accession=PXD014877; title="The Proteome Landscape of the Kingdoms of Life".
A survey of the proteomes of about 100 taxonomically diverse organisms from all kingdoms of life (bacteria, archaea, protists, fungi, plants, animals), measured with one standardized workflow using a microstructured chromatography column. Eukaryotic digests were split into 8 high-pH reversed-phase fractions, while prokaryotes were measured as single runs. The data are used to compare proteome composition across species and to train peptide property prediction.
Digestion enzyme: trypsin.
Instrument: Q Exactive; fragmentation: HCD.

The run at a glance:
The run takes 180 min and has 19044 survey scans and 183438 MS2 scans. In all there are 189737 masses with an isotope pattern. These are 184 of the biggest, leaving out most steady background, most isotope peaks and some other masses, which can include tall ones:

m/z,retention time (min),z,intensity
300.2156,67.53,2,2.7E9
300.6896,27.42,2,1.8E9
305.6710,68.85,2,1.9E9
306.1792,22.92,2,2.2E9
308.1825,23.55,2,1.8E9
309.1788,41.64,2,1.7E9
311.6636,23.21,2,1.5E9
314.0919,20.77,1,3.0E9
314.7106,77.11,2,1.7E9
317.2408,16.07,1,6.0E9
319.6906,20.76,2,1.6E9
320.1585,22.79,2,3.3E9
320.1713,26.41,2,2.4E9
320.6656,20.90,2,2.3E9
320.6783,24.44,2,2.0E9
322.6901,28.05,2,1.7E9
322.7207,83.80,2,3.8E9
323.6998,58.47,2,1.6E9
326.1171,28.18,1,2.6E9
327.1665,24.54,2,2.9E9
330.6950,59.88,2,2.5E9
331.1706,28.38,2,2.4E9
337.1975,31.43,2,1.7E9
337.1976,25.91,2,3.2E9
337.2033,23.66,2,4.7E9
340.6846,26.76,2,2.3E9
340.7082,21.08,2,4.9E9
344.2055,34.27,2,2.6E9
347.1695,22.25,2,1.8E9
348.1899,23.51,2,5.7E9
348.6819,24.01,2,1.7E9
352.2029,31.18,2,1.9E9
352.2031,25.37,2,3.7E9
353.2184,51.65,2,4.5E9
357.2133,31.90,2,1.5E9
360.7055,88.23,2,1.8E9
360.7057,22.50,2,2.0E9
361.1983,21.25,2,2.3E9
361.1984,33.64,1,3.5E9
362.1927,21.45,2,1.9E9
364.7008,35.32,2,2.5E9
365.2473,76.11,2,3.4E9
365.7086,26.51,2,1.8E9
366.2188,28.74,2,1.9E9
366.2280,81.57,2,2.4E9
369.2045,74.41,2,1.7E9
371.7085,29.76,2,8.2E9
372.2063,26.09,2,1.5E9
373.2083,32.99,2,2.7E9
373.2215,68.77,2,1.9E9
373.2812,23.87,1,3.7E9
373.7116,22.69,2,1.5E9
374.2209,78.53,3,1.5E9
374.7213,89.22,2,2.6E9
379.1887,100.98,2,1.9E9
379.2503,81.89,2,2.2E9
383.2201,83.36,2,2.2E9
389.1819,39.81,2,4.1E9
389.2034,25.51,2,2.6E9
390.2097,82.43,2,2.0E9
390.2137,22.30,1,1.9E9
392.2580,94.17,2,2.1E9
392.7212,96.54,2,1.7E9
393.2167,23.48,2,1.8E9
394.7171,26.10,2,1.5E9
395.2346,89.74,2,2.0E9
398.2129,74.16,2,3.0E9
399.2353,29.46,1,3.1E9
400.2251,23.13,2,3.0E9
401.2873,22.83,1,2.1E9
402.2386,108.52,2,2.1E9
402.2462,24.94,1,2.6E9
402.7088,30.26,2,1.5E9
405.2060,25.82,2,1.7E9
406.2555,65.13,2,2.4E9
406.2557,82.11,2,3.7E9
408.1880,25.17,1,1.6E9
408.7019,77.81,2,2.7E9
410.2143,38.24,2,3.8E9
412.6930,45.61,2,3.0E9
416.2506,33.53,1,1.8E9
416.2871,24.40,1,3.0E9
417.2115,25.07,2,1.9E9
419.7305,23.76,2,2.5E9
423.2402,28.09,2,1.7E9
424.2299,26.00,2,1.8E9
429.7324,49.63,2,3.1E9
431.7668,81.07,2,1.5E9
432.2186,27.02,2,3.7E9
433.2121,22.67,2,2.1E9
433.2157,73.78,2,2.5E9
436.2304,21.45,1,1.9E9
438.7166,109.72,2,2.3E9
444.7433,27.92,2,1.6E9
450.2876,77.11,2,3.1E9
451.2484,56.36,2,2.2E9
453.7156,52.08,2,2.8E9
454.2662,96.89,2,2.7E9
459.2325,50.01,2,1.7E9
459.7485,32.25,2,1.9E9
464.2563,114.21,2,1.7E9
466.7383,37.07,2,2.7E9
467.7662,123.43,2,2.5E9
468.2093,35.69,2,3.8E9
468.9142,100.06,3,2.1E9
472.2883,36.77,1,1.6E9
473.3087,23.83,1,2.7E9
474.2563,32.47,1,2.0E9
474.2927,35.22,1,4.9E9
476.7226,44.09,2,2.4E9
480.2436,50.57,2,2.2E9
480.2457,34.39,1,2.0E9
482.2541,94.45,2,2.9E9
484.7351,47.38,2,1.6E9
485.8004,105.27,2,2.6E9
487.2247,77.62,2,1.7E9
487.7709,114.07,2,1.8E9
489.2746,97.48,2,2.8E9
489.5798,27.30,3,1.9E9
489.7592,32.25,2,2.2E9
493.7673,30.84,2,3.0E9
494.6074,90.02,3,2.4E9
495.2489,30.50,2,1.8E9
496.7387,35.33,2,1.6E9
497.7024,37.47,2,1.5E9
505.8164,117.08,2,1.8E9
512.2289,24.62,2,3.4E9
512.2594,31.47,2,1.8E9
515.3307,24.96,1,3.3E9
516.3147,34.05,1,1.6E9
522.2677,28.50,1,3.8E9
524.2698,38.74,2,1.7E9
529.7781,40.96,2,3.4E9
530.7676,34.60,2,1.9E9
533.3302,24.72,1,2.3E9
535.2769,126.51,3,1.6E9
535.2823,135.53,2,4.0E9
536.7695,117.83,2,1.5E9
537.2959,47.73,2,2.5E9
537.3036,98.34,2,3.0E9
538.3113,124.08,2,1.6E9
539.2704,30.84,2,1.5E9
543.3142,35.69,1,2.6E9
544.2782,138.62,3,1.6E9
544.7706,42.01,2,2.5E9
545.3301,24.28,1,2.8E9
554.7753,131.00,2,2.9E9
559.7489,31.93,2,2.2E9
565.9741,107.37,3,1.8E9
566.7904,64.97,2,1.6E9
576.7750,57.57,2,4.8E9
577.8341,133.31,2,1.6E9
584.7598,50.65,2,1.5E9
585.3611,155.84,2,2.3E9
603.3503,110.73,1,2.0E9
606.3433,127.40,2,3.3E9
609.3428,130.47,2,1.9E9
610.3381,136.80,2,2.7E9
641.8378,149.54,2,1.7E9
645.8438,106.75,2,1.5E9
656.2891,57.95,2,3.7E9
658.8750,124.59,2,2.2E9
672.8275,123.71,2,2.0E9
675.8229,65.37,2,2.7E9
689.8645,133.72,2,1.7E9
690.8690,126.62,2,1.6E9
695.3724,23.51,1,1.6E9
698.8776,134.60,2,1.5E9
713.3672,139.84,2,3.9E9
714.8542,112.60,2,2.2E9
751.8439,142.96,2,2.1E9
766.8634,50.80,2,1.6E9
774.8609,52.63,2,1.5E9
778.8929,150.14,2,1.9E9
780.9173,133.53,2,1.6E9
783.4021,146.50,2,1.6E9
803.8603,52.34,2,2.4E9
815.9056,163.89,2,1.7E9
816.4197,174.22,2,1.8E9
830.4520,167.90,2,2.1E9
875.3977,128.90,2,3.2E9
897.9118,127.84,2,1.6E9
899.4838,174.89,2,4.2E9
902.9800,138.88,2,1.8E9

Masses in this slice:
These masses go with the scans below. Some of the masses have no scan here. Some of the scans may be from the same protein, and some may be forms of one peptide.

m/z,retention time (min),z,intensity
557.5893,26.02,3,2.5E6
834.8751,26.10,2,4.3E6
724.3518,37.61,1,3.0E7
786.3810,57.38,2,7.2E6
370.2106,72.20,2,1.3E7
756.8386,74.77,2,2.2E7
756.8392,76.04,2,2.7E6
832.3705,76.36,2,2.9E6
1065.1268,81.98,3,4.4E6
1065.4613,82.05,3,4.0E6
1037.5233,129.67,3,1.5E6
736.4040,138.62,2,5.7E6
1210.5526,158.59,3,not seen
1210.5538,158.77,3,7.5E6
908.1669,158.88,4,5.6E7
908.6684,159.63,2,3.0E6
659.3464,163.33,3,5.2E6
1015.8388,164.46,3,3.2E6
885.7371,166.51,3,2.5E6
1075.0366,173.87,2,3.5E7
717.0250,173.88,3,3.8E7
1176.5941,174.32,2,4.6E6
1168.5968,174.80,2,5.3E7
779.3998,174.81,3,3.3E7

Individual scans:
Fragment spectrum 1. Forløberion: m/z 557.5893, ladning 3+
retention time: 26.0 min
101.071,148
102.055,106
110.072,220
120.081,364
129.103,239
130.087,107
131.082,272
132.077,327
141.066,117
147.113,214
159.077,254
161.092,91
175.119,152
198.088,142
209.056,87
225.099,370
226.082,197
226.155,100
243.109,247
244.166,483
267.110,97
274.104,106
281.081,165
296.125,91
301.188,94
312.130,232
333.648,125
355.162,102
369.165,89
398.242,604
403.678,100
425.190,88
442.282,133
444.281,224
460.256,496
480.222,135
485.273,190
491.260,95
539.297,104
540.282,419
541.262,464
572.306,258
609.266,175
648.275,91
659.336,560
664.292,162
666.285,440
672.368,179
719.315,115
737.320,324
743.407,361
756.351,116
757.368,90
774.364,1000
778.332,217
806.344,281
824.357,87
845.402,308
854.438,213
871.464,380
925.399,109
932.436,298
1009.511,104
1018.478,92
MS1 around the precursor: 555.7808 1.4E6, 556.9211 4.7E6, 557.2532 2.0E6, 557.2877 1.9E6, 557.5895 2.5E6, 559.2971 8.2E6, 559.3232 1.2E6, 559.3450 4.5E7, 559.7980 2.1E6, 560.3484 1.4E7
Fragment matches: y8 774.364; y4 398.242; y7 659.336; y2 244.166; b7 666.285; b2 225.099; b8 737.320; y9 845.402; y10 932.436; b9-H2O 806.344; int. AS-CO 131.082; y6 572.306; int. AS 159.077; y1-H2O 129.103; b3 312.130; H immonium 110.072; y1 147.113; y5 485.273; b6 609.266; b5 480.222; b7(2+) 333.648; int. AS-H2O 141.066; y8-H2O 756.351; b8-H2O 719.315; y1-NH3 130.087; E immonium 102.055; int. SAD 274.104; int. PAEG 355.162; b9-H2O(2+) 403.678; y2-H2O 226.155; y3 301.188; b7-H2O 648.275; b8(2+) 369.165; b9 824.357
Proposed peptides:
1) SHSPAEGASADSSSPGPK selected as M+2, very strong

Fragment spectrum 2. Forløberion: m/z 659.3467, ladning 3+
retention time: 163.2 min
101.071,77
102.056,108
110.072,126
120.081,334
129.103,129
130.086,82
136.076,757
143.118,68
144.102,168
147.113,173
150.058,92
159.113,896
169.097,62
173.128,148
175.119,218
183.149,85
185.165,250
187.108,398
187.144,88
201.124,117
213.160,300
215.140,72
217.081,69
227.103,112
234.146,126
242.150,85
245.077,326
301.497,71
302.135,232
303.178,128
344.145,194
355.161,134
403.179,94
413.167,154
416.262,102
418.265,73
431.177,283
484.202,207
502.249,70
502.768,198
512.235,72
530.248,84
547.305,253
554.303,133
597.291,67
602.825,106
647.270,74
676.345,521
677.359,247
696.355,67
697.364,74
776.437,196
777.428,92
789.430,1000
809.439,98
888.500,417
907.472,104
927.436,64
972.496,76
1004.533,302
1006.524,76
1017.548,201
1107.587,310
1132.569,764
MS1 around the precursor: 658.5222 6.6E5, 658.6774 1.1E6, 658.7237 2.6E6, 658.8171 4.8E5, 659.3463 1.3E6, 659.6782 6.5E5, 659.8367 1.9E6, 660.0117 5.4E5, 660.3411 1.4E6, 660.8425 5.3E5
Fragment matches: Y immonium 136.076; y9 1004.533; b2 213.160; a2 185.165; y6 677.359; int. PEQE 484.202; y9(2+) 502.768; y7 776.437; y1 147.113; int. PEQ 355.161; y1-H2O 129.103; y2 234.146; y4-NH3(2+) 201.124; E immonium 102.056; y8 907.472; b7 809.439; y1-NH3 130.086; Q immonium 101.071; b8 972.496; int. PEQEY 647.270; y4 418.265
Proposed peptides:
1) LVIPEQEYPMVC[+57.0215]VAISK, very strong

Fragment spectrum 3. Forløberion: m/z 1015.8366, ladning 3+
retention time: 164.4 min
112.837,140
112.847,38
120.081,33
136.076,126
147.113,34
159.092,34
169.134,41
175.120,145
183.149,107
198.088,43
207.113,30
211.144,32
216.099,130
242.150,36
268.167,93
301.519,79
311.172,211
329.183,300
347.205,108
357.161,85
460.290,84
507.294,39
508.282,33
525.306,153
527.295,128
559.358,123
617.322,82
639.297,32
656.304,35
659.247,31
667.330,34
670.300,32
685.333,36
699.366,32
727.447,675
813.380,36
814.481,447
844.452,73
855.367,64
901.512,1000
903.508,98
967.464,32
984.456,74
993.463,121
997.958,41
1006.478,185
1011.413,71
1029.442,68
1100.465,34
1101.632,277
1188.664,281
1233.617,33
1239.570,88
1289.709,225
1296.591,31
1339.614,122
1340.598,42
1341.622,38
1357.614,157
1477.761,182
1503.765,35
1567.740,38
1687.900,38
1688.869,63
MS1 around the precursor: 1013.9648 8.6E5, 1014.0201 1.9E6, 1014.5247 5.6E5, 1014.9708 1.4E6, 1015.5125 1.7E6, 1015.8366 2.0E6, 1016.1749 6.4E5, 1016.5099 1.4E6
Fragment matches: y9 901.512; y7 727.447; y8 814.481; b3 329.183; y12 1188.664; y11 1101.632; y13 1289.709; b3-H2O 311.172; y15 1477.761; b13 1357.614; b5 525.306; y1 175.120; b2 216.099; b13-H2O 1339.614; y3 347.205; int. IP-CO 183.149; int. PIG 268.167; int. PVC[+57.0215] 357.161; y4 460.290; y17(2+) 844.452; b2-H2O 198.088; b13-NH3 1340.598; b5-H2O 507.294; y17 1687.900; b15 1567.740; b6 685.333; b6-H2O 667.330; b5-NH3 508.282; b9 967.464; int. PVC[+57.0215]GPQ 639.297; int. IP 211.144
Proposed peptides:
1) QSIPVC[+57.0215]GPQTDSSPIGMTSSISSPGLLTAR selected as M+1, very strong

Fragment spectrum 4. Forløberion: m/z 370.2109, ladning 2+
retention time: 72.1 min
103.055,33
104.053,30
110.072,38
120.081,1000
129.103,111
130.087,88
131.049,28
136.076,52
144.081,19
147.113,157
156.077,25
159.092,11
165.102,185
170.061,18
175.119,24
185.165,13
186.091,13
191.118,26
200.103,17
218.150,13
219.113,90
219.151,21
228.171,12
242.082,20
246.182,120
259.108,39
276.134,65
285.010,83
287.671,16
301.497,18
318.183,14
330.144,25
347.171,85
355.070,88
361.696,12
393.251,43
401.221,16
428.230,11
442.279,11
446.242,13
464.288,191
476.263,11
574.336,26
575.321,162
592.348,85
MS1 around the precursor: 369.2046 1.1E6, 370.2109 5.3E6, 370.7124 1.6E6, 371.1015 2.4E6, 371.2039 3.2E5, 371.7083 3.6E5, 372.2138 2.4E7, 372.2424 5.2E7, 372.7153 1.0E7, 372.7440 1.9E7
Fragment matches: F immonium 120.081; y4 464.288; y6-NH3 575.321; y1 147.113; y1-H2O 129.103; int. AF 219.113; y1-NH3 130.087; y6 592.348; b3 276.134; int. AF-CO 191.118; int. AFV 318.183; y2 218.150; precursor-NH3(2+) 361.696
Proposed peptides:
1) FGAFVAK, strong

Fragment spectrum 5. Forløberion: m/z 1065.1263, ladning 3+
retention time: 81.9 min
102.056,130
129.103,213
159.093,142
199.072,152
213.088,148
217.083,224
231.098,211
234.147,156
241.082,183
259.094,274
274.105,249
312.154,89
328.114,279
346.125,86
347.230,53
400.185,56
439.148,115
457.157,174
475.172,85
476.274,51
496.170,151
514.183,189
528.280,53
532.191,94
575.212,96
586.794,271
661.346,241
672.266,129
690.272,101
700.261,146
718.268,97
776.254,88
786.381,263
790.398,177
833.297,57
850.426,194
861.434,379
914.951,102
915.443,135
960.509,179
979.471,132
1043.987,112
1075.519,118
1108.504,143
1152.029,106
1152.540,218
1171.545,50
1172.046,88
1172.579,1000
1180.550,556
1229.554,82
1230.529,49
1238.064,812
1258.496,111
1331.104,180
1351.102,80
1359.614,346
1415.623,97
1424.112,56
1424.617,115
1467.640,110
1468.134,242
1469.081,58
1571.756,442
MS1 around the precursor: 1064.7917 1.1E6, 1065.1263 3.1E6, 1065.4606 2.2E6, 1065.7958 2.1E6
Fragment matches: y11 1172.579; y23(2+) 1238.064; y22(2+) 1180.550; y15 1571.756; y8 861.434; y25(2+) 1359.614; b3-H2O 328.114; b2 259.094; y11(2+) 586.794; y15(2+) 786.381; int. SEG 274.105; y27(2+) 13C 1468.134; y6 661.346; int. ES 217.083; y21(2+) 13C 1152.540; y1-H2O 129.103; a2 231.098; y16(2+) 850.426; b5-H2O 514.183; b2-H2O 241.082; y24(2+) 1331.104; y9 960.509; y7 790.398; b4-H2O 457.157; y2 234.147; int. ES-H2O 199.072; int. PD 213.088; b6-H2O 700.261; y20(2+) 1108.504; W immonium 159.093; y18(2+) 979.471; a1 102.056; y10 1075.519; y26(2+) 13C 1424.617; y19(2+) 1043.987; y27(2+) 1467.640; y21(2+) 1152.029; y17(2+) 914.951; a6 690.272; y26-NH3(2+) 1415.623; b6 718.268; b5 532.191; int. PDV 312.154; y22-NH3(2+) 1172.046; b3 346.125; b4 475.172; y23-NH3(2+) 1229.554; y25-NH3(2+) 1351.102; b7 833.297; int. PSSQ 400.185; y26(2+) 1424.112; y3 347.230; y4 476.274; y22-H2O(2+) 1171.545
Proposed peptides:
1) EESEGWDGSEEEEKPSSQPDVAEGQELSK selected as M+1, very strong

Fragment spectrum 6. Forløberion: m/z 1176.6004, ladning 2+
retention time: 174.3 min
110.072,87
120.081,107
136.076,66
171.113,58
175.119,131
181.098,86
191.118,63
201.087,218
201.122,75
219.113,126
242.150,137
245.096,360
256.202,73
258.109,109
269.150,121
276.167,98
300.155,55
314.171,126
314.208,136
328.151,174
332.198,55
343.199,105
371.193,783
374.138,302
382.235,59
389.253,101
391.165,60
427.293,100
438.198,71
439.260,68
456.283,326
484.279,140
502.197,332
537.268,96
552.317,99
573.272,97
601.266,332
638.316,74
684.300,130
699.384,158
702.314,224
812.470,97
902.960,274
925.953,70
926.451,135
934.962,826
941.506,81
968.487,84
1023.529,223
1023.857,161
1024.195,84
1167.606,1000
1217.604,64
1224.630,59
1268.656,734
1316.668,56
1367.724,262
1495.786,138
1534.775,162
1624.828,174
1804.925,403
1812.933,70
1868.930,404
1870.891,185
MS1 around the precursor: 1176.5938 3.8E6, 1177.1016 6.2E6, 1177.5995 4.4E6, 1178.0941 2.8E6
Fragment matches: y9 1167.606; y15(2+) 934.962; b4 371.193; y10 1268.656; y15 1868.930; y15-CH4SO 1804.925; int. PM[+15.9949] 245.096; int. PM[+15.9949]EQ 502.197; int. PM[+15.9949]EQV 601.266; a5 456.283; int. PM[+15.9949]E 374.138; y15-CH4SO(2+) 902.960; y11 1367.724; int. PM[+15.9949]EQVT 702.314; b2 201.087; int. TPE 328.151; y13 1624.828; y5 699.384; b5 484.279; y12 1495.786; y15-NH3(2+) 926.451; y1 175.119; b3 314.171; int. EQ 258.109; F immonium 120.081; a4 343.199; y3 389.253; y4 552.317; y2 276.167; y6 812.470; y7 941.506; int. VT 201.122; y15-H2O(2+) 925.953; Y immonium 136.076; int. LG 171.113; int. ELG 300.155
Proposed peptides:
1) AELGIPM[+15.9949]EQVTPEEIFYLTR, strong

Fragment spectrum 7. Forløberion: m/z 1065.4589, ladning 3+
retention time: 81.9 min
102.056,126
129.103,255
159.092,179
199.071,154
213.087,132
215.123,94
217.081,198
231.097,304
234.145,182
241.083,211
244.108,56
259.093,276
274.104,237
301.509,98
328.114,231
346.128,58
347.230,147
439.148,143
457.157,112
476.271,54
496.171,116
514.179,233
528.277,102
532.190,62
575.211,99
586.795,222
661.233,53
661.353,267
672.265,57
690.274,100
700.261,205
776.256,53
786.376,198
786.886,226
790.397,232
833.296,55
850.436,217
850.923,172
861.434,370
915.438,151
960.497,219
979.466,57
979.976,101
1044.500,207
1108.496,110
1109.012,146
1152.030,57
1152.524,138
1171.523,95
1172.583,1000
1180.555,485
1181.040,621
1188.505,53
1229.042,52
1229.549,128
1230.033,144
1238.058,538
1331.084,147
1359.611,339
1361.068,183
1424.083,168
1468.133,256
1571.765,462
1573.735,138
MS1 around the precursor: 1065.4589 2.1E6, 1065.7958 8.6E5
Fragment matches: y11 1172.583; y23(2+) 1238.058; y22(2+) 1180.555; y15 1571.765; y8 861.434; y25(2+) 1359.611; a2 231.097; b2 259.093; y6 661.353; y1-H2O 129.103; int. SEG 274.104; b5-H2O 514.179; y7 790.397; b3-H2O 328.114; y11(2+) 586.795; y9 960.497; y16(2+) 850.436; b2-H2O 241.083; b6-H2O 700.261; int. ES 217.081; y15(2+) 786.376; y2 234.145; W immonium 159.092; int. ES-H2O 199.071; y3 347.230; y24(2+) 1331.084; y21(2+) 13C 1152.524; int. PD 213.087; y23-NH3(2+) 1229.549; a1 102.056; b4-H2O 457.157; y18(2+) 13C 979.976; y22-H2O(2+) 1171.523; b5 532.190; b3 346.128; y21(2+) 1152.030; y18(2+) 979.466; int. GW 244.108; b7 833.296; y4 476.271; y23-H2O(2+) 1229.042
Proposed peptides:
1) EESEGWDGSEEEEKPSSQPDVAEGQELSK selected as M+2, very strong

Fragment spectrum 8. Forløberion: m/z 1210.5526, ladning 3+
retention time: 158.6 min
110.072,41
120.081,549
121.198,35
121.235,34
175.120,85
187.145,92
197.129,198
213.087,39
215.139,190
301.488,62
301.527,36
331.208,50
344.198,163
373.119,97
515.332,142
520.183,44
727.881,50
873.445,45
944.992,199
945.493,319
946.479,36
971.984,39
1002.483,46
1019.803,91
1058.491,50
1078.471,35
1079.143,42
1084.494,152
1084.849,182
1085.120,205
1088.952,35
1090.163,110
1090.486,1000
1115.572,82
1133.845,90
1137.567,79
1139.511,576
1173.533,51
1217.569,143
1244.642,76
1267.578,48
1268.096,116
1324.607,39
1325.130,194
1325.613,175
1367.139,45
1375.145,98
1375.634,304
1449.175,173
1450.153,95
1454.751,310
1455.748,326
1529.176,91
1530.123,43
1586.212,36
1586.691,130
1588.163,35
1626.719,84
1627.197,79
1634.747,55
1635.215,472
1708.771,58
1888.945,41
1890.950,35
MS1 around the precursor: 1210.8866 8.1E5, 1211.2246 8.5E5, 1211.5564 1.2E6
Fragment matches: F immonium 120.081; y13 13C 1455.748; y17(2+) 13C 945.493; y13 1454.751; y17(2+) 944.992; b2-H2O 197.129; b2 215.139; b3-H2O 344.198; y5 515.332; y28(3+) 1090.163; y24(2+) 1375.145; int. PDC[+57.0215] 373.119; a2 187.145; y1 175.120; y10 1115.572; y28(2+) 1634.747; y13(2+) 727.881; y3 331.208; y22(2+) 1267.578; y9 1002.483; y8 873.445; int. FPDC[+57.0215] 520.183; H immonium 110.072; y23(2+) 1324.607; y27(2+) 1586.212; b9-H2O 1078.471
Proposed peptides:
1) ITFPDC[+57.0215]FTNTC[+57.0215]C[+57.0215]SHPLSHPLELEENDAIGVR, strong

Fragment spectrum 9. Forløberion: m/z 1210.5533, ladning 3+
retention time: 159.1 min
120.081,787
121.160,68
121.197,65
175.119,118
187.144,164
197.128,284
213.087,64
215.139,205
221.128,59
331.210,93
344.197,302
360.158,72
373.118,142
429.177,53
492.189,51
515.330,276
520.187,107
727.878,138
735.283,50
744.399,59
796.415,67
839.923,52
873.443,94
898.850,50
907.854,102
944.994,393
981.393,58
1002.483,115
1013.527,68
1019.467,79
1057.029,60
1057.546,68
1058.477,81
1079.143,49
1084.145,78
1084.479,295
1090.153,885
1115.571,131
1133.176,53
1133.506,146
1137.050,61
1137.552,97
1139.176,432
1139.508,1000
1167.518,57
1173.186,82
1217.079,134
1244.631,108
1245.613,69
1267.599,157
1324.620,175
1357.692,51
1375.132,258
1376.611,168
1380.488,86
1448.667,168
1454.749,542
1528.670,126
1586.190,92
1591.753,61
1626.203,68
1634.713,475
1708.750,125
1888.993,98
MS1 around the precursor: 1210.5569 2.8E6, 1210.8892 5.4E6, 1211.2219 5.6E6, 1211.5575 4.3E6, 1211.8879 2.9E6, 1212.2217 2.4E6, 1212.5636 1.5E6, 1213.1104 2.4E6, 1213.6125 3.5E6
Same precursor as scan 8. Recurring here: scan 8's y13(2+), y17(2+), y22(2+), y23(2+), y24(2+), y27(2+), y28(2+) and y28(3+).
Fragment matches: y29(3+) 13C 1139.508; y28(3+) 1090.153; F immonium 120.081; y13 1454.749; y28(2+) 1634.713; y29(3+) 1139.176; y17(2+) 944.994; b3-H2O 344.197; b2-H2O 197.128; y5 515.330; y24(2+) 1375.132; b2 215.139; y23(2+) 1324.620; y25(2+) 1448.667; a2 187.144; y22(2+) 1267.599; int. PDC[+57.0215] 373.118; y13(2+) 727.878; y21(2+) 1217.079; y10 1115.571; y26(2+) 1528.670; y1 175.119; y9 1002.483; y11 1244.631; int. FPDC[+57.0215] 520.187; y17 1888.993; y20(2+) 13C 1137.552; y8 873.443; y3 331.210; y27(2+) 1586.190; int. FPD 360.158; y28-NH3(2+) 1626.203; y18(2+) 1013.527; y14(2+) 796.415; int. PD 213.087; y20(2+) 1137.050; y19(2+) 1057.029; y7 744.399; y15(2+) 839.923; y12 1357.692
Proposed peptides:
1) ITFPDC[+57.0215]FTNTC[+57.0215]C[+57.0215]SHPLSHPLELEENDAIGVR, very strong

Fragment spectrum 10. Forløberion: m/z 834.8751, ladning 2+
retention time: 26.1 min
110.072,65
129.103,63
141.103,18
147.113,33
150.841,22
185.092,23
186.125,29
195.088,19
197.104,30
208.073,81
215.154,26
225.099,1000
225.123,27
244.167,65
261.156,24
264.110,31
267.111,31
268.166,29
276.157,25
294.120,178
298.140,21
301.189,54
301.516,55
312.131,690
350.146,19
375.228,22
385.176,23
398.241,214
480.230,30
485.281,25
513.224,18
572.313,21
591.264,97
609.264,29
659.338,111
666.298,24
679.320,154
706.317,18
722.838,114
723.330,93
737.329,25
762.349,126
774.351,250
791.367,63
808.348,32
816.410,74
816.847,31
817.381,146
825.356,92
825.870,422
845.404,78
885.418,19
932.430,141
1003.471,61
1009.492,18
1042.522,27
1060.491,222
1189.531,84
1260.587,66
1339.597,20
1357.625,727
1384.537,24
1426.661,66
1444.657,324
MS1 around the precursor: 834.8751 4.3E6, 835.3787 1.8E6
Fragment matches: b2 225.099; y15 1357.625; b3 312.131; precursor-H2O(2+) 825.870; y16 1444.657; y12 1060.491; y4 398.241; b3-H2O 294.120; y15(2+) 679.320; y10 932.430; y16(2+) 722.838; y7 659.338; y13 1189.531; y9 845.404; y14 1260.587; y16-H2O 1426.661; y2 244.167; H immonium 110.072; y17(2+) 791.367; y1-H2O 129.103; y11 1003.471; y3 301.189; y1 147.113; b5 480.230; a2 197.104; b6 609.264; b8 737.329; y5 485.281; int. SPAE 385.176; int. SP 185.092; y6 572.313; int. PAE 298.140; y15-H2O 1339.597
Proposed peptides:
1) SHSPAEGASADSSSPGPK, very strong

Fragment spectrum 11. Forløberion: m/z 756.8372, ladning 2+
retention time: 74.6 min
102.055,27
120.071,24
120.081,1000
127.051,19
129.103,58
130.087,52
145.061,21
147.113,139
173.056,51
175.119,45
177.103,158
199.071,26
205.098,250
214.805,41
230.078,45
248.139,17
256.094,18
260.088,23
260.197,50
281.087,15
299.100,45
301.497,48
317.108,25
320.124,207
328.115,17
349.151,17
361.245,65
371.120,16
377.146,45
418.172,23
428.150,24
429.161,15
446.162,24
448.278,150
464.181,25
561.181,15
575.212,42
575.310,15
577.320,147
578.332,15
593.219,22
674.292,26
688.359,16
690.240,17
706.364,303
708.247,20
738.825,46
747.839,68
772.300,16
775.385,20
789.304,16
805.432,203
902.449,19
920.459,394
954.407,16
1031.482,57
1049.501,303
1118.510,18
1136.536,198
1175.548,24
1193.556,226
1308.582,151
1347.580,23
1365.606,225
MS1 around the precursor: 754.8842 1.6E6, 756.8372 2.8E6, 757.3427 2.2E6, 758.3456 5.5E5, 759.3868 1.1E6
Fragment matches: F immonium 120.081; y8 920.459; y6 706.364; y9 1049.501; b2 205.098; y11 1193.556; y13 1365.606; b3 320.124; y7 805.432; y10 1136.536; a2 177.103; y12 1308.582; y4 448.278; y5 577.320; y1 147.113; precursor-H2O(2+) 747.839; y3 361.245; y1-H2O 129.103; y9-H2O 1031.482; y1-NH3 130.087; int. GD 173.056; y2 260.197; b4 377.146; int. GDG 230.078; b6-H2O 575.212; E immonium 102.055; b5 464.181; int. GDGS 317.108; y11-H2O 1175.548; int. DGS 260.088; b6 593.219; int. GS 145.061; b7 708.247; int. GS-H2O 127.051; y8-H2O 902.449; a4 349.151; b7-H2O 690.240; b8-H2O 789.304; y6-H2O 688.359
Proposed peptides:
1) FGDGSEDVEESTLK, very strong

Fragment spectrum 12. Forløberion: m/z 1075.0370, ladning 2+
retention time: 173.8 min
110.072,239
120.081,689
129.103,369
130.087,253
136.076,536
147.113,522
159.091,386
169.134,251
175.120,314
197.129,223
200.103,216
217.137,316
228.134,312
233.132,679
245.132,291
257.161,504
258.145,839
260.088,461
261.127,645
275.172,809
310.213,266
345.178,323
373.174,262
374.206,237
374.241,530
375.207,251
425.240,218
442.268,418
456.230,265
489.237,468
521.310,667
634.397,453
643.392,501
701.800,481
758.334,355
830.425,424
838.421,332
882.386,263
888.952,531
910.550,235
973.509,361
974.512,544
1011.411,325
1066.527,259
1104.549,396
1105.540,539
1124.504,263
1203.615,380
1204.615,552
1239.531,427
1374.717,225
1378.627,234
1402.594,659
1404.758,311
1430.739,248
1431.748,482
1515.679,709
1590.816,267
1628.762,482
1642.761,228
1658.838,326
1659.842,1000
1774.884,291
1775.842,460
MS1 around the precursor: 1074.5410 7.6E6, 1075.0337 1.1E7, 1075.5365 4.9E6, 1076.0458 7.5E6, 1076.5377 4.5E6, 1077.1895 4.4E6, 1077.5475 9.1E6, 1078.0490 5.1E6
Fragment matches: y2-NH3 258.145; y2 275.172; b13 1515.679; F immonium 120.081; y4 521.310; b12 1402.594; Y immonium 136.076; y14(2+) 888.952; y3 374.241; y1 147.113; y2-H2O 257.161; b14 1628.762; b12(2+) 701.800; b3 260.088; b15 1775.842; y5 634.397; b11 1239.531; W immonium 159.091; y1-H2O 129.103; b9 1011.411; a4 345.178; int. VQ 228.134; y11 1404.758; y13 1590.816; b10 1124.504; b4 373.174; precursor-NH3(2+) 1066.527; y1-NH3 130.087; H immonium 110.072; y7 910.550
Proposed peptides:
1) SDGIWGEHEIDYILFVQK, very strong

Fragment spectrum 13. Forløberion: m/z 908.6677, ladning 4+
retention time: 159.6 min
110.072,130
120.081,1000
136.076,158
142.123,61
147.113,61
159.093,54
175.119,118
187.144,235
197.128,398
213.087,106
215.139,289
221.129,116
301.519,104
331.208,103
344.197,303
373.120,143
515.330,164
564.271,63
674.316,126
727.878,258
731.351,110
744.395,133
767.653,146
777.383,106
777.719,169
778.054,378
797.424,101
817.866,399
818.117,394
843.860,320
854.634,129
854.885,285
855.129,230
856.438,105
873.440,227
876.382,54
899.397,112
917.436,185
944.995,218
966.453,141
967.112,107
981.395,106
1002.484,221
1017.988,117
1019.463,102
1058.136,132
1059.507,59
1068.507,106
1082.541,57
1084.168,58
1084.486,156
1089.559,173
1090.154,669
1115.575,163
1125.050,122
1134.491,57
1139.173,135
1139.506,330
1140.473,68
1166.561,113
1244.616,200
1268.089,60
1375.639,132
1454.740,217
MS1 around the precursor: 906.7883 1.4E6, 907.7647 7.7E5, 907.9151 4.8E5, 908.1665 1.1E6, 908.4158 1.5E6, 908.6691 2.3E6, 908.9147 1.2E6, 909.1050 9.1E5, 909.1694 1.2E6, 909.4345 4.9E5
Fragment matches: F immonium 120.081; y28(3+) 1090.154; y28(4+) 817.866; b2-H2O 197.128; y28(4+) 13C 818.117; y29(3+) 13C 1139.506; b3-H2O 344.197; b2 215.139; y29(4+) 13C 854.885; y13(2+) 727.878; a2 187.144; y29(4+) 13C2 855.129; y8 873.440; y9 1002.484; y17(2+) 944.995; y13 1454.740; y11 1244.616; y5 515.330; y10 1115.575; int. PDC[+57.0215] 373.120; y29(3+) 1139.173; y7 744.395; H immonium 110.072; y29(4+) 854.634; y1 175.119; int. PD 213.087; y3 331.208; y26(3+) 1019.463
Proposed peptides:
1) ITFPDC[+57.0215]FTNTC[+57.0215]C[+57.0215]SHPLSHPLELEENDAIGVR selected as M+2, moderate
2) ITFPDC[+57.0215]FTN[+0.9840]TC[+57.0215]C[+57.0215]SHPLSHPLELEENDAIGVR selected as M+1, very weak
Deamidation and a 13C precursor both add about 1 Da.

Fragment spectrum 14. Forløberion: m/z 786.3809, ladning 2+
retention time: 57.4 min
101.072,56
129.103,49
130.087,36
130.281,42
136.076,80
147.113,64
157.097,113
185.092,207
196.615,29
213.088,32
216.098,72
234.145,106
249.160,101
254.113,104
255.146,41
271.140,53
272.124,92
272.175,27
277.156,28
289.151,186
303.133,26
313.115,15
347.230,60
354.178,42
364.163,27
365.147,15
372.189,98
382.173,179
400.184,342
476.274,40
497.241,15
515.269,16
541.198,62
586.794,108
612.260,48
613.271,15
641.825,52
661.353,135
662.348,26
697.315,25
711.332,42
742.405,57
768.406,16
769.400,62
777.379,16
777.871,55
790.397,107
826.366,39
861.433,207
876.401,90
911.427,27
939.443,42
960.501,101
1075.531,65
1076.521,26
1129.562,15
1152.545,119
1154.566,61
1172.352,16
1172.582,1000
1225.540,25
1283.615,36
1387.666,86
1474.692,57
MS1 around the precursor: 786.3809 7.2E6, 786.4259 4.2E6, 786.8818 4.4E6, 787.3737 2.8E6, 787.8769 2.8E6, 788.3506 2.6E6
Fragment matches: y11 1172.582; b4 400.184; b2 185.092; y8 861.433; b4-H2O 382.173; y6 661.353; a2 157.097; y11(2+) 586.794; y7 790.397; y2 234.145; b3-H2O 254.113; y9 960.501; a4 372.189; b3 272.124; y13 1387.666; int. SQ 216.098; y10 1075.531; y1 147.113; y11-H2O 1154.566; y3 347.230; Q immonium 101.072; precursor-NH3(2+) 777.871; y12-H2O(2+) 641.825; y1-H2O 129.103; b6 612.260; b7 711.332; y4 476.274; y12-NH3 1283.615; y1-NH3 130.087; int. PD 213.088; int. SSQ 303.133; b12 1225.540; precursor-H2O(2+) 777.379; b5 497.241
Proposed peptides:
1) PSSQPDVAEGQELSK, very strong

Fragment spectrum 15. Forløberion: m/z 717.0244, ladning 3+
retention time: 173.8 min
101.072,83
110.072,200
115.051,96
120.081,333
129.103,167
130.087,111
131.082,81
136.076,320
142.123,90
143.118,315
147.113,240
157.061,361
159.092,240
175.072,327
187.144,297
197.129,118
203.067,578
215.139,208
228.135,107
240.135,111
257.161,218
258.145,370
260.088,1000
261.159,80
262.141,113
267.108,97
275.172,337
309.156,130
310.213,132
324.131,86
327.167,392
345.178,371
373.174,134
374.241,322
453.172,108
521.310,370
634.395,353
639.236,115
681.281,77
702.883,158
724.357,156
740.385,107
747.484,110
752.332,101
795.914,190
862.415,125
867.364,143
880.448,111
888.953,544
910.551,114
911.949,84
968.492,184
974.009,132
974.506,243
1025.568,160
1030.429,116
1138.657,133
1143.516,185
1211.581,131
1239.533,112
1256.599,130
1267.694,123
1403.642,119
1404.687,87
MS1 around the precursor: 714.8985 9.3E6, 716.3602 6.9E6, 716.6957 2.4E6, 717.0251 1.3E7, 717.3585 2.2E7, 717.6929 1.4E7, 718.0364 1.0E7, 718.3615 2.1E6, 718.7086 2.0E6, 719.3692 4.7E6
Same neutral mass as scan 12, in a different charge state and at about the same time. Recurring here: that scan's b11, y1, y2, y3, y4, y5, y7 and y14(2+).
Fragment matches: b3 260.088; b2 203.067; y14(2+) 888.953; a4 345.178; y2-NH3 258.145; y4 521.310; y5 634.395; y2 275.172; F immonium 120.081; a2 175.072; y3 374.241; Y immonium 136.076; y16(2+) 13C 974.506; y1 147.113; W immonium 159.092; y2-H2O 257.161; H immonium 110.072; y13(2+) 795.914; y1-H2O 129.103; y8 1025.568; y11(2+) 702.883; b4 373.174; y9 1138.657; y16(2+) 974.009; y10 1267.694; y7 910.551; b11 1239.533; y1-NH3 130.087; y14-NH3(2+) 880.448; y6 747.484; int. GEHE 453.172; int. VQ 228.135; int. EH 267.108; int. GEH 324.131; Q immonium 101.072; y4(2+) 261.159
Proposed peptides:
1) SDGIWGEHEIDYILFVQK, very strong

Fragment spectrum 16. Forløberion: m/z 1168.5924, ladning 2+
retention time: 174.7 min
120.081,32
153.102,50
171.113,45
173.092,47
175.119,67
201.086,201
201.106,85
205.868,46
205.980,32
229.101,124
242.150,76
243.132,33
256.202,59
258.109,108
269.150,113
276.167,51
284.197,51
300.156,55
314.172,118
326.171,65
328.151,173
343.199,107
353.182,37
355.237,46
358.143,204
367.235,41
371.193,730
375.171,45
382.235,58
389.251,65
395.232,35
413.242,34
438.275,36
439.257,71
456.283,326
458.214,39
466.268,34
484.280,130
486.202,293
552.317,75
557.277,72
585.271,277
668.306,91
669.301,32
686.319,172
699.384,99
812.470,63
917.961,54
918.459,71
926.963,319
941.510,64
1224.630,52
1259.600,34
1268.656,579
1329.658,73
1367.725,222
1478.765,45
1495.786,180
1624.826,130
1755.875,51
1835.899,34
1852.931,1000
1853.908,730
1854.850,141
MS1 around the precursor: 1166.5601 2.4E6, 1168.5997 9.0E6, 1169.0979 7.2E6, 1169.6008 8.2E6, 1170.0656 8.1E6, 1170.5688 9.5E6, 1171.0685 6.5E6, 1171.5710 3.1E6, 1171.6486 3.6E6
Relative to scan 6, the neutral mass is about 16.02 Da lighter. Shared peaks include scan 6's y4, y5, y6, y7, y10, y11, y12 and y13. Shifted by that mass, divided by the ion's charge: that scan's y15 to 1852.931, y15(2+) to 926.963.
Fragment matches: y15 1852.931; b4 371.193; y10 1268.656; a5 456.283; y15(2+) 926.963; int. PMEQ 486.202; int. PMEQV 585.271; y11 1367.725; int. PME 358.143; b2 201.086; y12 1495.786; int. TPE 328.151; int. PMEQVT 686.319; b5 484.280; y13 1624.826; int. PM 229.101; b3 314.172; int. EQ 258.109; a4 343.199; y5 699.384; int. PM-CO 201.106; y4 552.317; y15-H2O(2+) 13C 918.459; y1 175.119; y3 389.251; y7 941.510; y6 812.470; int. ELG 300.156; y15-H2O(2+) 917.961; int. LGI 284.197; y2 276.167; y14 1755.875; a2 173.092; int. LG 171.113; y12-NH3 1478.765; b4-H2O 353.182; b5-H2O 466.268; y15-NH3 1835.899; int. ELGI 413.242; int. EL 243.132; F immonium 120.081
Proposed peptides:
1) AELGIPMEQVTPEEIFYLTR, very strong

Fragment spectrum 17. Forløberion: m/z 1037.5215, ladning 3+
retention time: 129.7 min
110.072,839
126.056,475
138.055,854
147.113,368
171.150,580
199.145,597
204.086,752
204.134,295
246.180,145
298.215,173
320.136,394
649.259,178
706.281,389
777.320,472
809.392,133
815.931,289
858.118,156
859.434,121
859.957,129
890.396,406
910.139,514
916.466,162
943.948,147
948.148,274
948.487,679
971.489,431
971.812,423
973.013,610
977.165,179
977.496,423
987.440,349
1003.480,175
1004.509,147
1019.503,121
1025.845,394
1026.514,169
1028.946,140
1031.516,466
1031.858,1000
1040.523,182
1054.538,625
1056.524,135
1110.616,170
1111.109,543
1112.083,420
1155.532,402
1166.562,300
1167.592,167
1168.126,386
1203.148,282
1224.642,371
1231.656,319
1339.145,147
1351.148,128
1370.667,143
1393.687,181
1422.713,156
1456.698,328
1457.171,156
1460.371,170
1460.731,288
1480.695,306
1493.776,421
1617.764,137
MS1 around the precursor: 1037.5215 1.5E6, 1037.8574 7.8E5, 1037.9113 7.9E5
Fragment matches: precursor-NH3(3+) 1031.858; H immonium 110.072; b19(2+) 1054.538; b18(2+) 973.013; b2 199.145; a2 171.150; y7 777.320; precursor-H2O(3+) 1031.516; b14 1493.776; y8 890.396; y21-H2O(2+) 1155.532; y6 706.281; b11 1224.642; y26(2+) 1456.698; b23(2+) 1231.656; y13 1480.695; y10 1166.562; b15(2+) 815.931; b22(2+) 1203.148; y12 1393.687; y5 649.259; y9 1003.480; b3 298.215; b10 1110.616; b17(2+) 916.466; y17(2+) 943.948; y14 1617.764; y14(2+) 809.392; b16(2+) 859.434
Proposed peptides:
1) VVVLESRPTENPTAHSNLYILAGHENSY, very strong

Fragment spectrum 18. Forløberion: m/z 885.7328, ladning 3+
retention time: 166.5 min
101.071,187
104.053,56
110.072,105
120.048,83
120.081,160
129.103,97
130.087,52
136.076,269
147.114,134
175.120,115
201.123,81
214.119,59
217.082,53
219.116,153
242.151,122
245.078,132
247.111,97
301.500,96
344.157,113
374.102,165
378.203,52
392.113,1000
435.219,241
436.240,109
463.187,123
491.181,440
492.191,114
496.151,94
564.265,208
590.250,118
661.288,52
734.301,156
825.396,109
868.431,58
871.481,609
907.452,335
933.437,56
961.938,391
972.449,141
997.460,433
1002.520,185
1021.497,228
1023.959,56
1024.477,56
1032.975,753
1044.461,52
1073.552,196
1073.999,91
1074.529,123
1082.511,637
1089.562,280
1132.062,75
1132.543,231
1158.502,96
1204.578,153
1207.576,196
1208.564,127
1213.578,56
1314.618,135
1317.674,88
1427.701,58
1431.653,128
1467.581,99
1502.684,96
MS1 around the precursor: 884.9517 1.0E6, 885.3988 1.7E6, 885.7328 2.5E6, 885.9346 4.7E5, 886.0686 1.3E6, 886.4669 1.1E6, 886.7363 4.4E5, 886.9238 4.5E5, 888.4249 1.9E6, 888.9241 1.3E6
Fragment matches: b3 392.113; y20(2+) 1032.975; y21(2+) 1082.511; b4 491.181; y19(2+) 997.460; y18(2+) 961.938; y9 907.452; y5 435.219; y10 1021.497; y6 564.265; y11 1207.576; b3-H2O 374.102; F immonium 120.081; int. M[+15.9949]V-CO 219.116; y1 147.114; b2 245.078; y13 1431.653; a4 463.187; int. VAA 242.151; b5 590.250; y15(2+) 825.396; H immonium 110.072; y1-H2O 129.103; int. M[+15.9949]V 247.111; y14 1502.684; b22-H2O(2+) 1158.502; y21-NH3(2+) 1073.999; y22(2+) 1132.062; M immonium 104.053; y17(2+) 933.437; y20-NH3(2+) 1024.477; y20-H2O(2+) 1023.959; a2 217.082; y4 378.203; y1-NH3 130.087; b6 661.288
Proposed peptides:
1) DEM[+15.9949]VVAAGTDFASHWNPFVEGGSSK selected as M+1, very strong

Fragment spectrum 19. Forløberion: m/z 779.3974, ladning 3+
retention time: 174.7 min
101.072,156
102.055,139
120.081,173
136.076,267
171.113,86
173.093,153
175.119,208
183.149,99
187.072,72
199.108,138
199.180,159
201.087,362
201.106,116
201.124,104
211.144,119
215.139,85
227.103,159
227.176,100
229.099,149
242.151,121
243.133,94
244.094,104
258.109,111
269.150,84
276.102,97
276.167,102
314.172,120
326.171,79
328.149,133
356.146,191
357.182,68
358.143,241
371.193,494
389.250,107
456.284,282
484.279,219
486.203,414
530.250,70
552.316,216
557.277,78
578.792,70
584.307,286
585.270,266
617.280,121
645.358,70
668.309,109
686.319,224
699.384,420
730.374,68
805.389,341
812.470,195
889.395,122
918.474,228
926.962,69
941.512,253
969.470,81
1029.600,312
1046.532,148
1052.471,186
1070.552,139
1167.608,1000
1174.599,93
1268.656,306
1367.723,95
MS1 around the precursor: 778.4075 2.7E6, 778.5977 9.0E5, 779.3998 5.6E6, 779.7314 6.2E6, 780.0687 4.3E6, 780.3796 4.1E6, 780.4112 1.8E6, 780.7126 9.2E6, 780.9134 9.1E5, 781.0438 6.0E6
The same neutral mass as scan 16, at another charge and at about the same time. Shared peaks include scan 16's y3, y4, y5, y6, y7, y10, y11 and y15(2+).
Fragment matches: y9 1167.608; b4 371.193; y5 699.384; int. PMEQ 486.203; b2 201.087; y10 1268.656; y9(2+) 584.307; a5 456.284; Y immonium 136.076; int. PMEQV 585.270; y7 941.512; int. PME 358.143; int. PMEQVT 686.319; b5 484.279; y4 552.316; y1 175.119; y6 812.470; int. PEE 356.146; F immonium 120.081; int. PE 227.103; Q immonium 101.072; a2 173.093; int. PM 229.099; E immonium 102.055; y8 1070.552; int. TP 199.108; int. TPE 328.149; b3 314.172; int. IP 211.144; int. PM-CO 201.106; int. EQ 258.109; y3 389.250; int. VT 201.124; y2 276.167; int. IP-CO 183.149; y11 1367.723; int. EL 243.133; int. LG 171.113; int. LT 215.139; b9 969.470; y15(2+) 926.962
Proposed peptides:
1) AELGIPMEQVTPEEIFYLTR, very strong

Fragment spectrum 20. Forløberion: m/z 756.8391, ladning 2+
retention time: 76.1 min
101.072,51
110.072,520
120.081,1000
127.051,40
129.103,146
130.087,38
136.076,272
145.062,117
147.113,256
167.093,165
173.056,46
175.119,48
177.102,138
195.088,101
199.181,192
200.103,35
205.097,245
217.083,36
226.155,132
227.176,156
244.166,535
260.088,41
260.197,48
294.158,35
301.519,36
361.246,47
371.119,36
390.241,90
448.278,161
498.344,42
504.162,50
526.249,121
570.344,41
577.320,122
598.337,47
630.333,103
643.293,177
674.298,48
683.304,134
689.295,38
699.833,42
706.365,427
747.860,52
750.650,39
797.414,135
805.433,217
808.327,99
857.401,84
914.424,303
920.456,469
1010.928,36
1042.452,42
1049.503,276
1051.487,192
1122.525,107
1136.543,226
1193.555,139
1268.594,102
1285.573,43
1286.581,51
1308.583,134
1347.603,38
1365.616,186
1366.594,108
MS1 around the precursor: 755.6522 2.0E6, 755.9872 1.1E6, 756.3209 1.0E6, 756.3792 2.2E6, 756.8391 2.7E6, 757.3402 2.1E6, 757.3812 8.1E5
The same precursor as scan 11. Shared peaks include that scan's y6, y7, y8, y9, y10, y11, y12 and y13.
Fragment matches: F immonium 120.081; y8 920.456; y6 706.365; y9 1049.503; y1 147.113; b2 205.097; y10 1136.543; y7 805.433; y13 1365.616; y4 448.278; y1-H2O 129.103; y11 1193.555; a2 177.102; y12 1308.583; y13(2+) 683.304; y5 577.320; int. GS 145.062; y2 260.197; y13-H2O(2+) 674.298; y3 361.246; int. GD 173.056; int. DGS 260.088; int. GS-H2O 127.051; y13-H2O 1347.603; y1-NH3 130.087; int. SE 217.083
Proposed peptides:
1) FGDGSEDVEESTLK, very strong
Likely also present: LLYAHGYYTGEPK (2+, m/z 756.38): b2 227.176; y2 244.166; b3 390.241; b5 598.337; y7 857.401; y8 914.424; y9 1051.487; y10 1122.525; b11 1268.594

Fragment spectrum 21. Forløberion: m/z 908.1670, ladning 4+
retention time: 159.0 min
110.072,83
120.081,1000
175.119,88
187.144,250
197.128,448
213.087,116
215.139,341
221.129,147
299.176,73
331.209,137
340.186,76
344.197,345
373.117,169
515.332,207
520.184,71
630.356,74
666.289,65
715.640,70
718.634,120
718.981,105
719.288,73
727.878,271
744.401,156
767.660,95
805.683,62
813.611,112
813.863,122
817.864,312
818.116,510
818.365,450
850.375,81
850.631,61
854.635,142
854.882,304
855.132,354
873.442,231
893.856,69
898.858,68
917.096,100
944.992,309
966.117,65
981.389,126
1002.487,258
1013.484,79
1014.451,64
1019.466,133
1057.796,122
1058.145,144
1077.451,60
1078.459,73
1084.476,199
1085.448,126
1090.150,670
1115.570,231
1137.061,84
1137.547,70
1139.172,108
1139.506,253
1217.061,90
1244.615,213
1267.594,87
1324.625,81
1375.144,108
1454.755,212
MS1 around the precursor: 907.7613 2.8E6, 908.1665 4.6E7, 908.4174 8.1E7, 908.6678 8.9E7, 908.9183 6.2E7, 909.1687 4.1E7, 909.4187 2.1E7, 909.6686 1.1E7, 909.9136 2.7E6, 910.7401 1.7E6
Same neutral mass as scan 9, at another charge and at about the same time. Recurring here: scan 9's y17(2+), y20(2+), y21(2+), y22(2+), y23(2+), y24(2+), y28(3+) and y29(3+).
Fragment matches: F immonium 120.081; y28(3+) 1090.150; y28(4+) 13C 818.116; y28(4+) 13C2 818.365; b2-H2O 197.128; y29(4+) 13C2 855.132; b3-H2O 344.197; b2 215.139; y28(4+) 817.864; y17(2+) 944.992; y29(4+) 13C 854.882; y13(2+) 727.878; y9 1002.487; y29(3+) 13C 1139.506; a2 187.144; y8 873.442; y10 1115.570; y11 1244.615; y13 1454.755; y5 515.332; int. PDC[+57.0215] 373.117; y7 744.401; y29(4+) 854.635; y3 331.209; y26(3+) 1019.466; y27(3+) 1057.796; int. PD 213.087; y29(3+) 1139.172; y24(2+) 1375.144; y24(3+) 917.096; y21(2+) 1217.061; y1 175.119; y22(2+) 1267.594; y20(2+) 1137.061; H immonium 110.072; y23(2+) 1324.625; int. PLE 340.186; y6 630.356; b9-H2O 1078.459; int. FPDC[+57.0215] 520.184; y25(3+) 966.117
Proposed peptides:
1) ITFPDC[+57.0215]FTNTC[+57.0215]C[+57.0215]SHPLSHPLELEENDAIGVR, very strong

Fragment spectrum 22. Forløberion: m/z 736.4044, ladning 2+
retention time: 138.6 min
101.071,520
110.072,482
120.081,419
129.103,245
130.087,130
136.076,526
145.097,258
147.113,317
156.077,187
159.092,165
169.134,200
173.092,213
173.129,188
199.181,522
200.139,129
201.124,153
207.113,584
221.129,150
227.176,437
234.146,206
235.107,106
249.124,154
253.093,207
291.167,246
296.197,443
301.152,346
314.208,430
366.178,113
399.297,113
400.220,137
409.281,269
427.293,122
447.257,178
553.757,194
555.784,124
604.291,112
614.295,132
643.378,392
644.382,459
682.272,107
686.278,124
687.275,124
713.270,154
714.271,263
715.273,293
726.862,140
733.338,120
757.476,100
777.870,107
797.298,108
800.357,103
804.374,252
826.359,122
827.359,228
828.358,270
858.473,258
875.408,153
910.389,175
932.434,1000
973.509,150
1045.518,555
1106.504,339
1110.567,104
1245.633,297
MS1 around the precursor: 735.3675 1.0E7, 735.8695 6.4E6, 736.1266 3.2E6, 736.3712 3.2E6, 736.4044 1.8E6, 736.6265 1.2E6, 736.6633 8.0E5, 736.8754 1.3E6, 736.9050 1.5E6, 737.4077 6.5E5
Fragment matches: y9 932.434; y10 1045.518; a2 199.181; b3-H2O 296.197; b2 227.176; b3 314.208; y1 147.113; y12 1245.633; b4-H2O 409.281; y7 804.374; y1-H2O 129.103; y8 875.408; y1-NH3 130.087; b4 427.293; y6 733.338; a4 399.297; y5 604.291
Proposed peptides:
1) LLSILGAAEEDNVK, very strong

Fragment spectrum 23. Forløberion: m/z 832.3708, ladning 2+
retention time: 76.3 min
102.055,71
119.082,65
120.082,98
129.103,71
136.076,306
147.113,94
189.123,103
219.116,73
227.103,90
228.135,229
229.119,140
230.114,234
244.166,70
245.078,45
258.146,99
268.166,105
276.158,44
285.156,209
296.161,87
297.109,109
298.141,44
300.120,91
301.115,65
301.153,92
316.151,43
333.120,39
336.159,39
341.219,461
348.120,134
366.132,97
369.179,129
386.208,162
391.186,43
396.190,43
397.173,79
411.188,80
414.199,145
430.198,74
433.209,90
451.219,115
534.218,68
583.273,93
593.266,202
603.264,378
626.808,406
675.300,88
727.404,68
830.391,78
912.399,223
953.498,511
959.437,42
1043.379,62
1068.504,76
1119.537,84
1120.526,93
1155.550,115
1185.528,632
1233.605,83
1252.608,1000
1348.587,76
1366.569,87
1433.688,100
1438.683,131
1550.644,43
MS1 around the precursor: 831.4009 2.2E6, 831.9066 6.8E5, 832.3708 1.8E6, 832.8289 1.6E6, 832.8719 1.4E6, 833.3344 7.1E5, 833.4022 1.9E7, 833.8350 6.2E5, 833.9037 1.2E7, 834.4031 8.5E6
Fragment matches: y10 1185.528; y5 603.264; Y immonium 136.076; y10(2+) 593.266; b2 229.119; int. N[+0.9840]SY-H2O 348.120; y2-H2O 258.146; int. N[+0.9840]SY 366.132; y1 147.113; int. PEENL 583.273; y7 830.391; y11 1348.587; E immonium 102.055; y1-H2O 129.103; y2 276.158; b3-H2O 298.141; y13 1550.644; y3 391.186; b3 316.151; y8 959.437
Proposed peptides:
1) IN[+0.9840]SYPEENLPDDEK, very strong

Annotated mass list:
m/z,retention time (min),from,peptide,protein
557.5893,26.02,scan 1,SHSPAEGASADSSSPGPK selected as M+2,FLCN
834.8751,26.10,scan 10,SHSPAEGASADSSSPGPK,FLCN
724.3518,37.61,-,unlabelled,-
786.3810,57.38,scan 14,PSSQPDVAEGQELSK,FLCN
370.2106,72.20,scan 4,FGAFVAK,MCL1
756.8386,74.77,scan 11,FGDGSEDVEESTLK,MAP4K5
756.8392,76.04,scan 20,FGDGSEDVEESTLK,MAP4K5
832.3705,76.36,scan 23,IN[+0.9840]SYPEENLPDDEK,MAP4K5
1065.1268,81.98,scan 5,EESEGWDGSEEEEKPSSQPDVAEGQELSK selected as M+1,FLCN
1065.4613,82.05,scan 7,EESEGWDGSEEEEKPSSQPDVAEGQELSK selected as M+2,FLCN
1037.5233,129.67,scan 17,VVVLESRPTENPTAHSNLYILAGHENSY,MAP4K5
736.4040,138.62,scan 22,LLSILGAAEEDNVK,FLCN
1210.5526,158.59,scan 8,ITFPDC[+57.0215]FTNTC[+57.0215]C[+57.0215]SHPLSHPLELEENDAIGVR,IDI2
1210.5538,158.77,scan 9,ITFPDC[+57.0215]FTNTC[+57.0215]C[+57.0215]SHPLSHPLELEENDAIGVR,IDI2
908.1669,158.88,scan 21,ITFPDC[+57.0215]FTNTC[+57.0215]C[+57.0215]SHPLSHPLELEENDAIGVR,IDI2
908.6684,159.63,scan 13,ITFPDC[+57.0215]FTNTC[+57.0215]C[+57.0215]SHPLSHPLELEENDAIGVR selected as M+2 (uncertain),IDI2
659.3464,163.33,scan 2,LVIPEQEYPMVC[+57.0215]VAISK,MAP4K5
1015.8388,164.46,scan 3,QSIPVC[+57.0215]GPQTDSSPIGMTSSISSPGLLTAR selected as M+1,MAP4K5
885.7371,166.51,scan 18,DEM[+15.9949]VVAAGTDFASHWNPFVEGGSSK selected as M+1,MAP4K5
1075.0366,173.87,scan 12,SDGIWGEHEIDYILFVQK,IDI2
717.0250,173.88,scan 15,SDGIWGEHEIDYILFVQK,IDI2
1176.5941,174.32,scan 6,AELGIPM[+15.9949]EQVTPEEIFYLTR,IDI2
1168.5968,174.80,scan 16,AELGIPMEQVTPEEIFYLTR,IDI2
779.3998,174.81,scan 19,AELGIPMEQVTPEEIFYLTR,IDI2

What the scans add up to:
- Scans 1, 5, 7, 10, 14 and 22: 4 peptides of Folliculin (FLCN, E1BQH1). These scans cover residues 60-77, 294-322 and 535-548 of its 579 residues.
- Scans 2, 3, 11, 17, 18, 20 and 23: 6 peptides of Mitogen-activated protein kinase kinase kinase kinase (MAP4K5, A0A8V0ZA45). These scans cover residues 353-377, 383-396, 409-422, 443-472, 708-724 and 849-876 of its 876 residues.
- Scans 6, 8, 9, 12, 13, 15, 16, 19 and 21: 3 peptides of isopentenyl-diphosphate Delta-isomerase (IDI2, A0A8V0XM86). These scans cover residues 129-159, 168-187 and 194-211 of its 281 residues.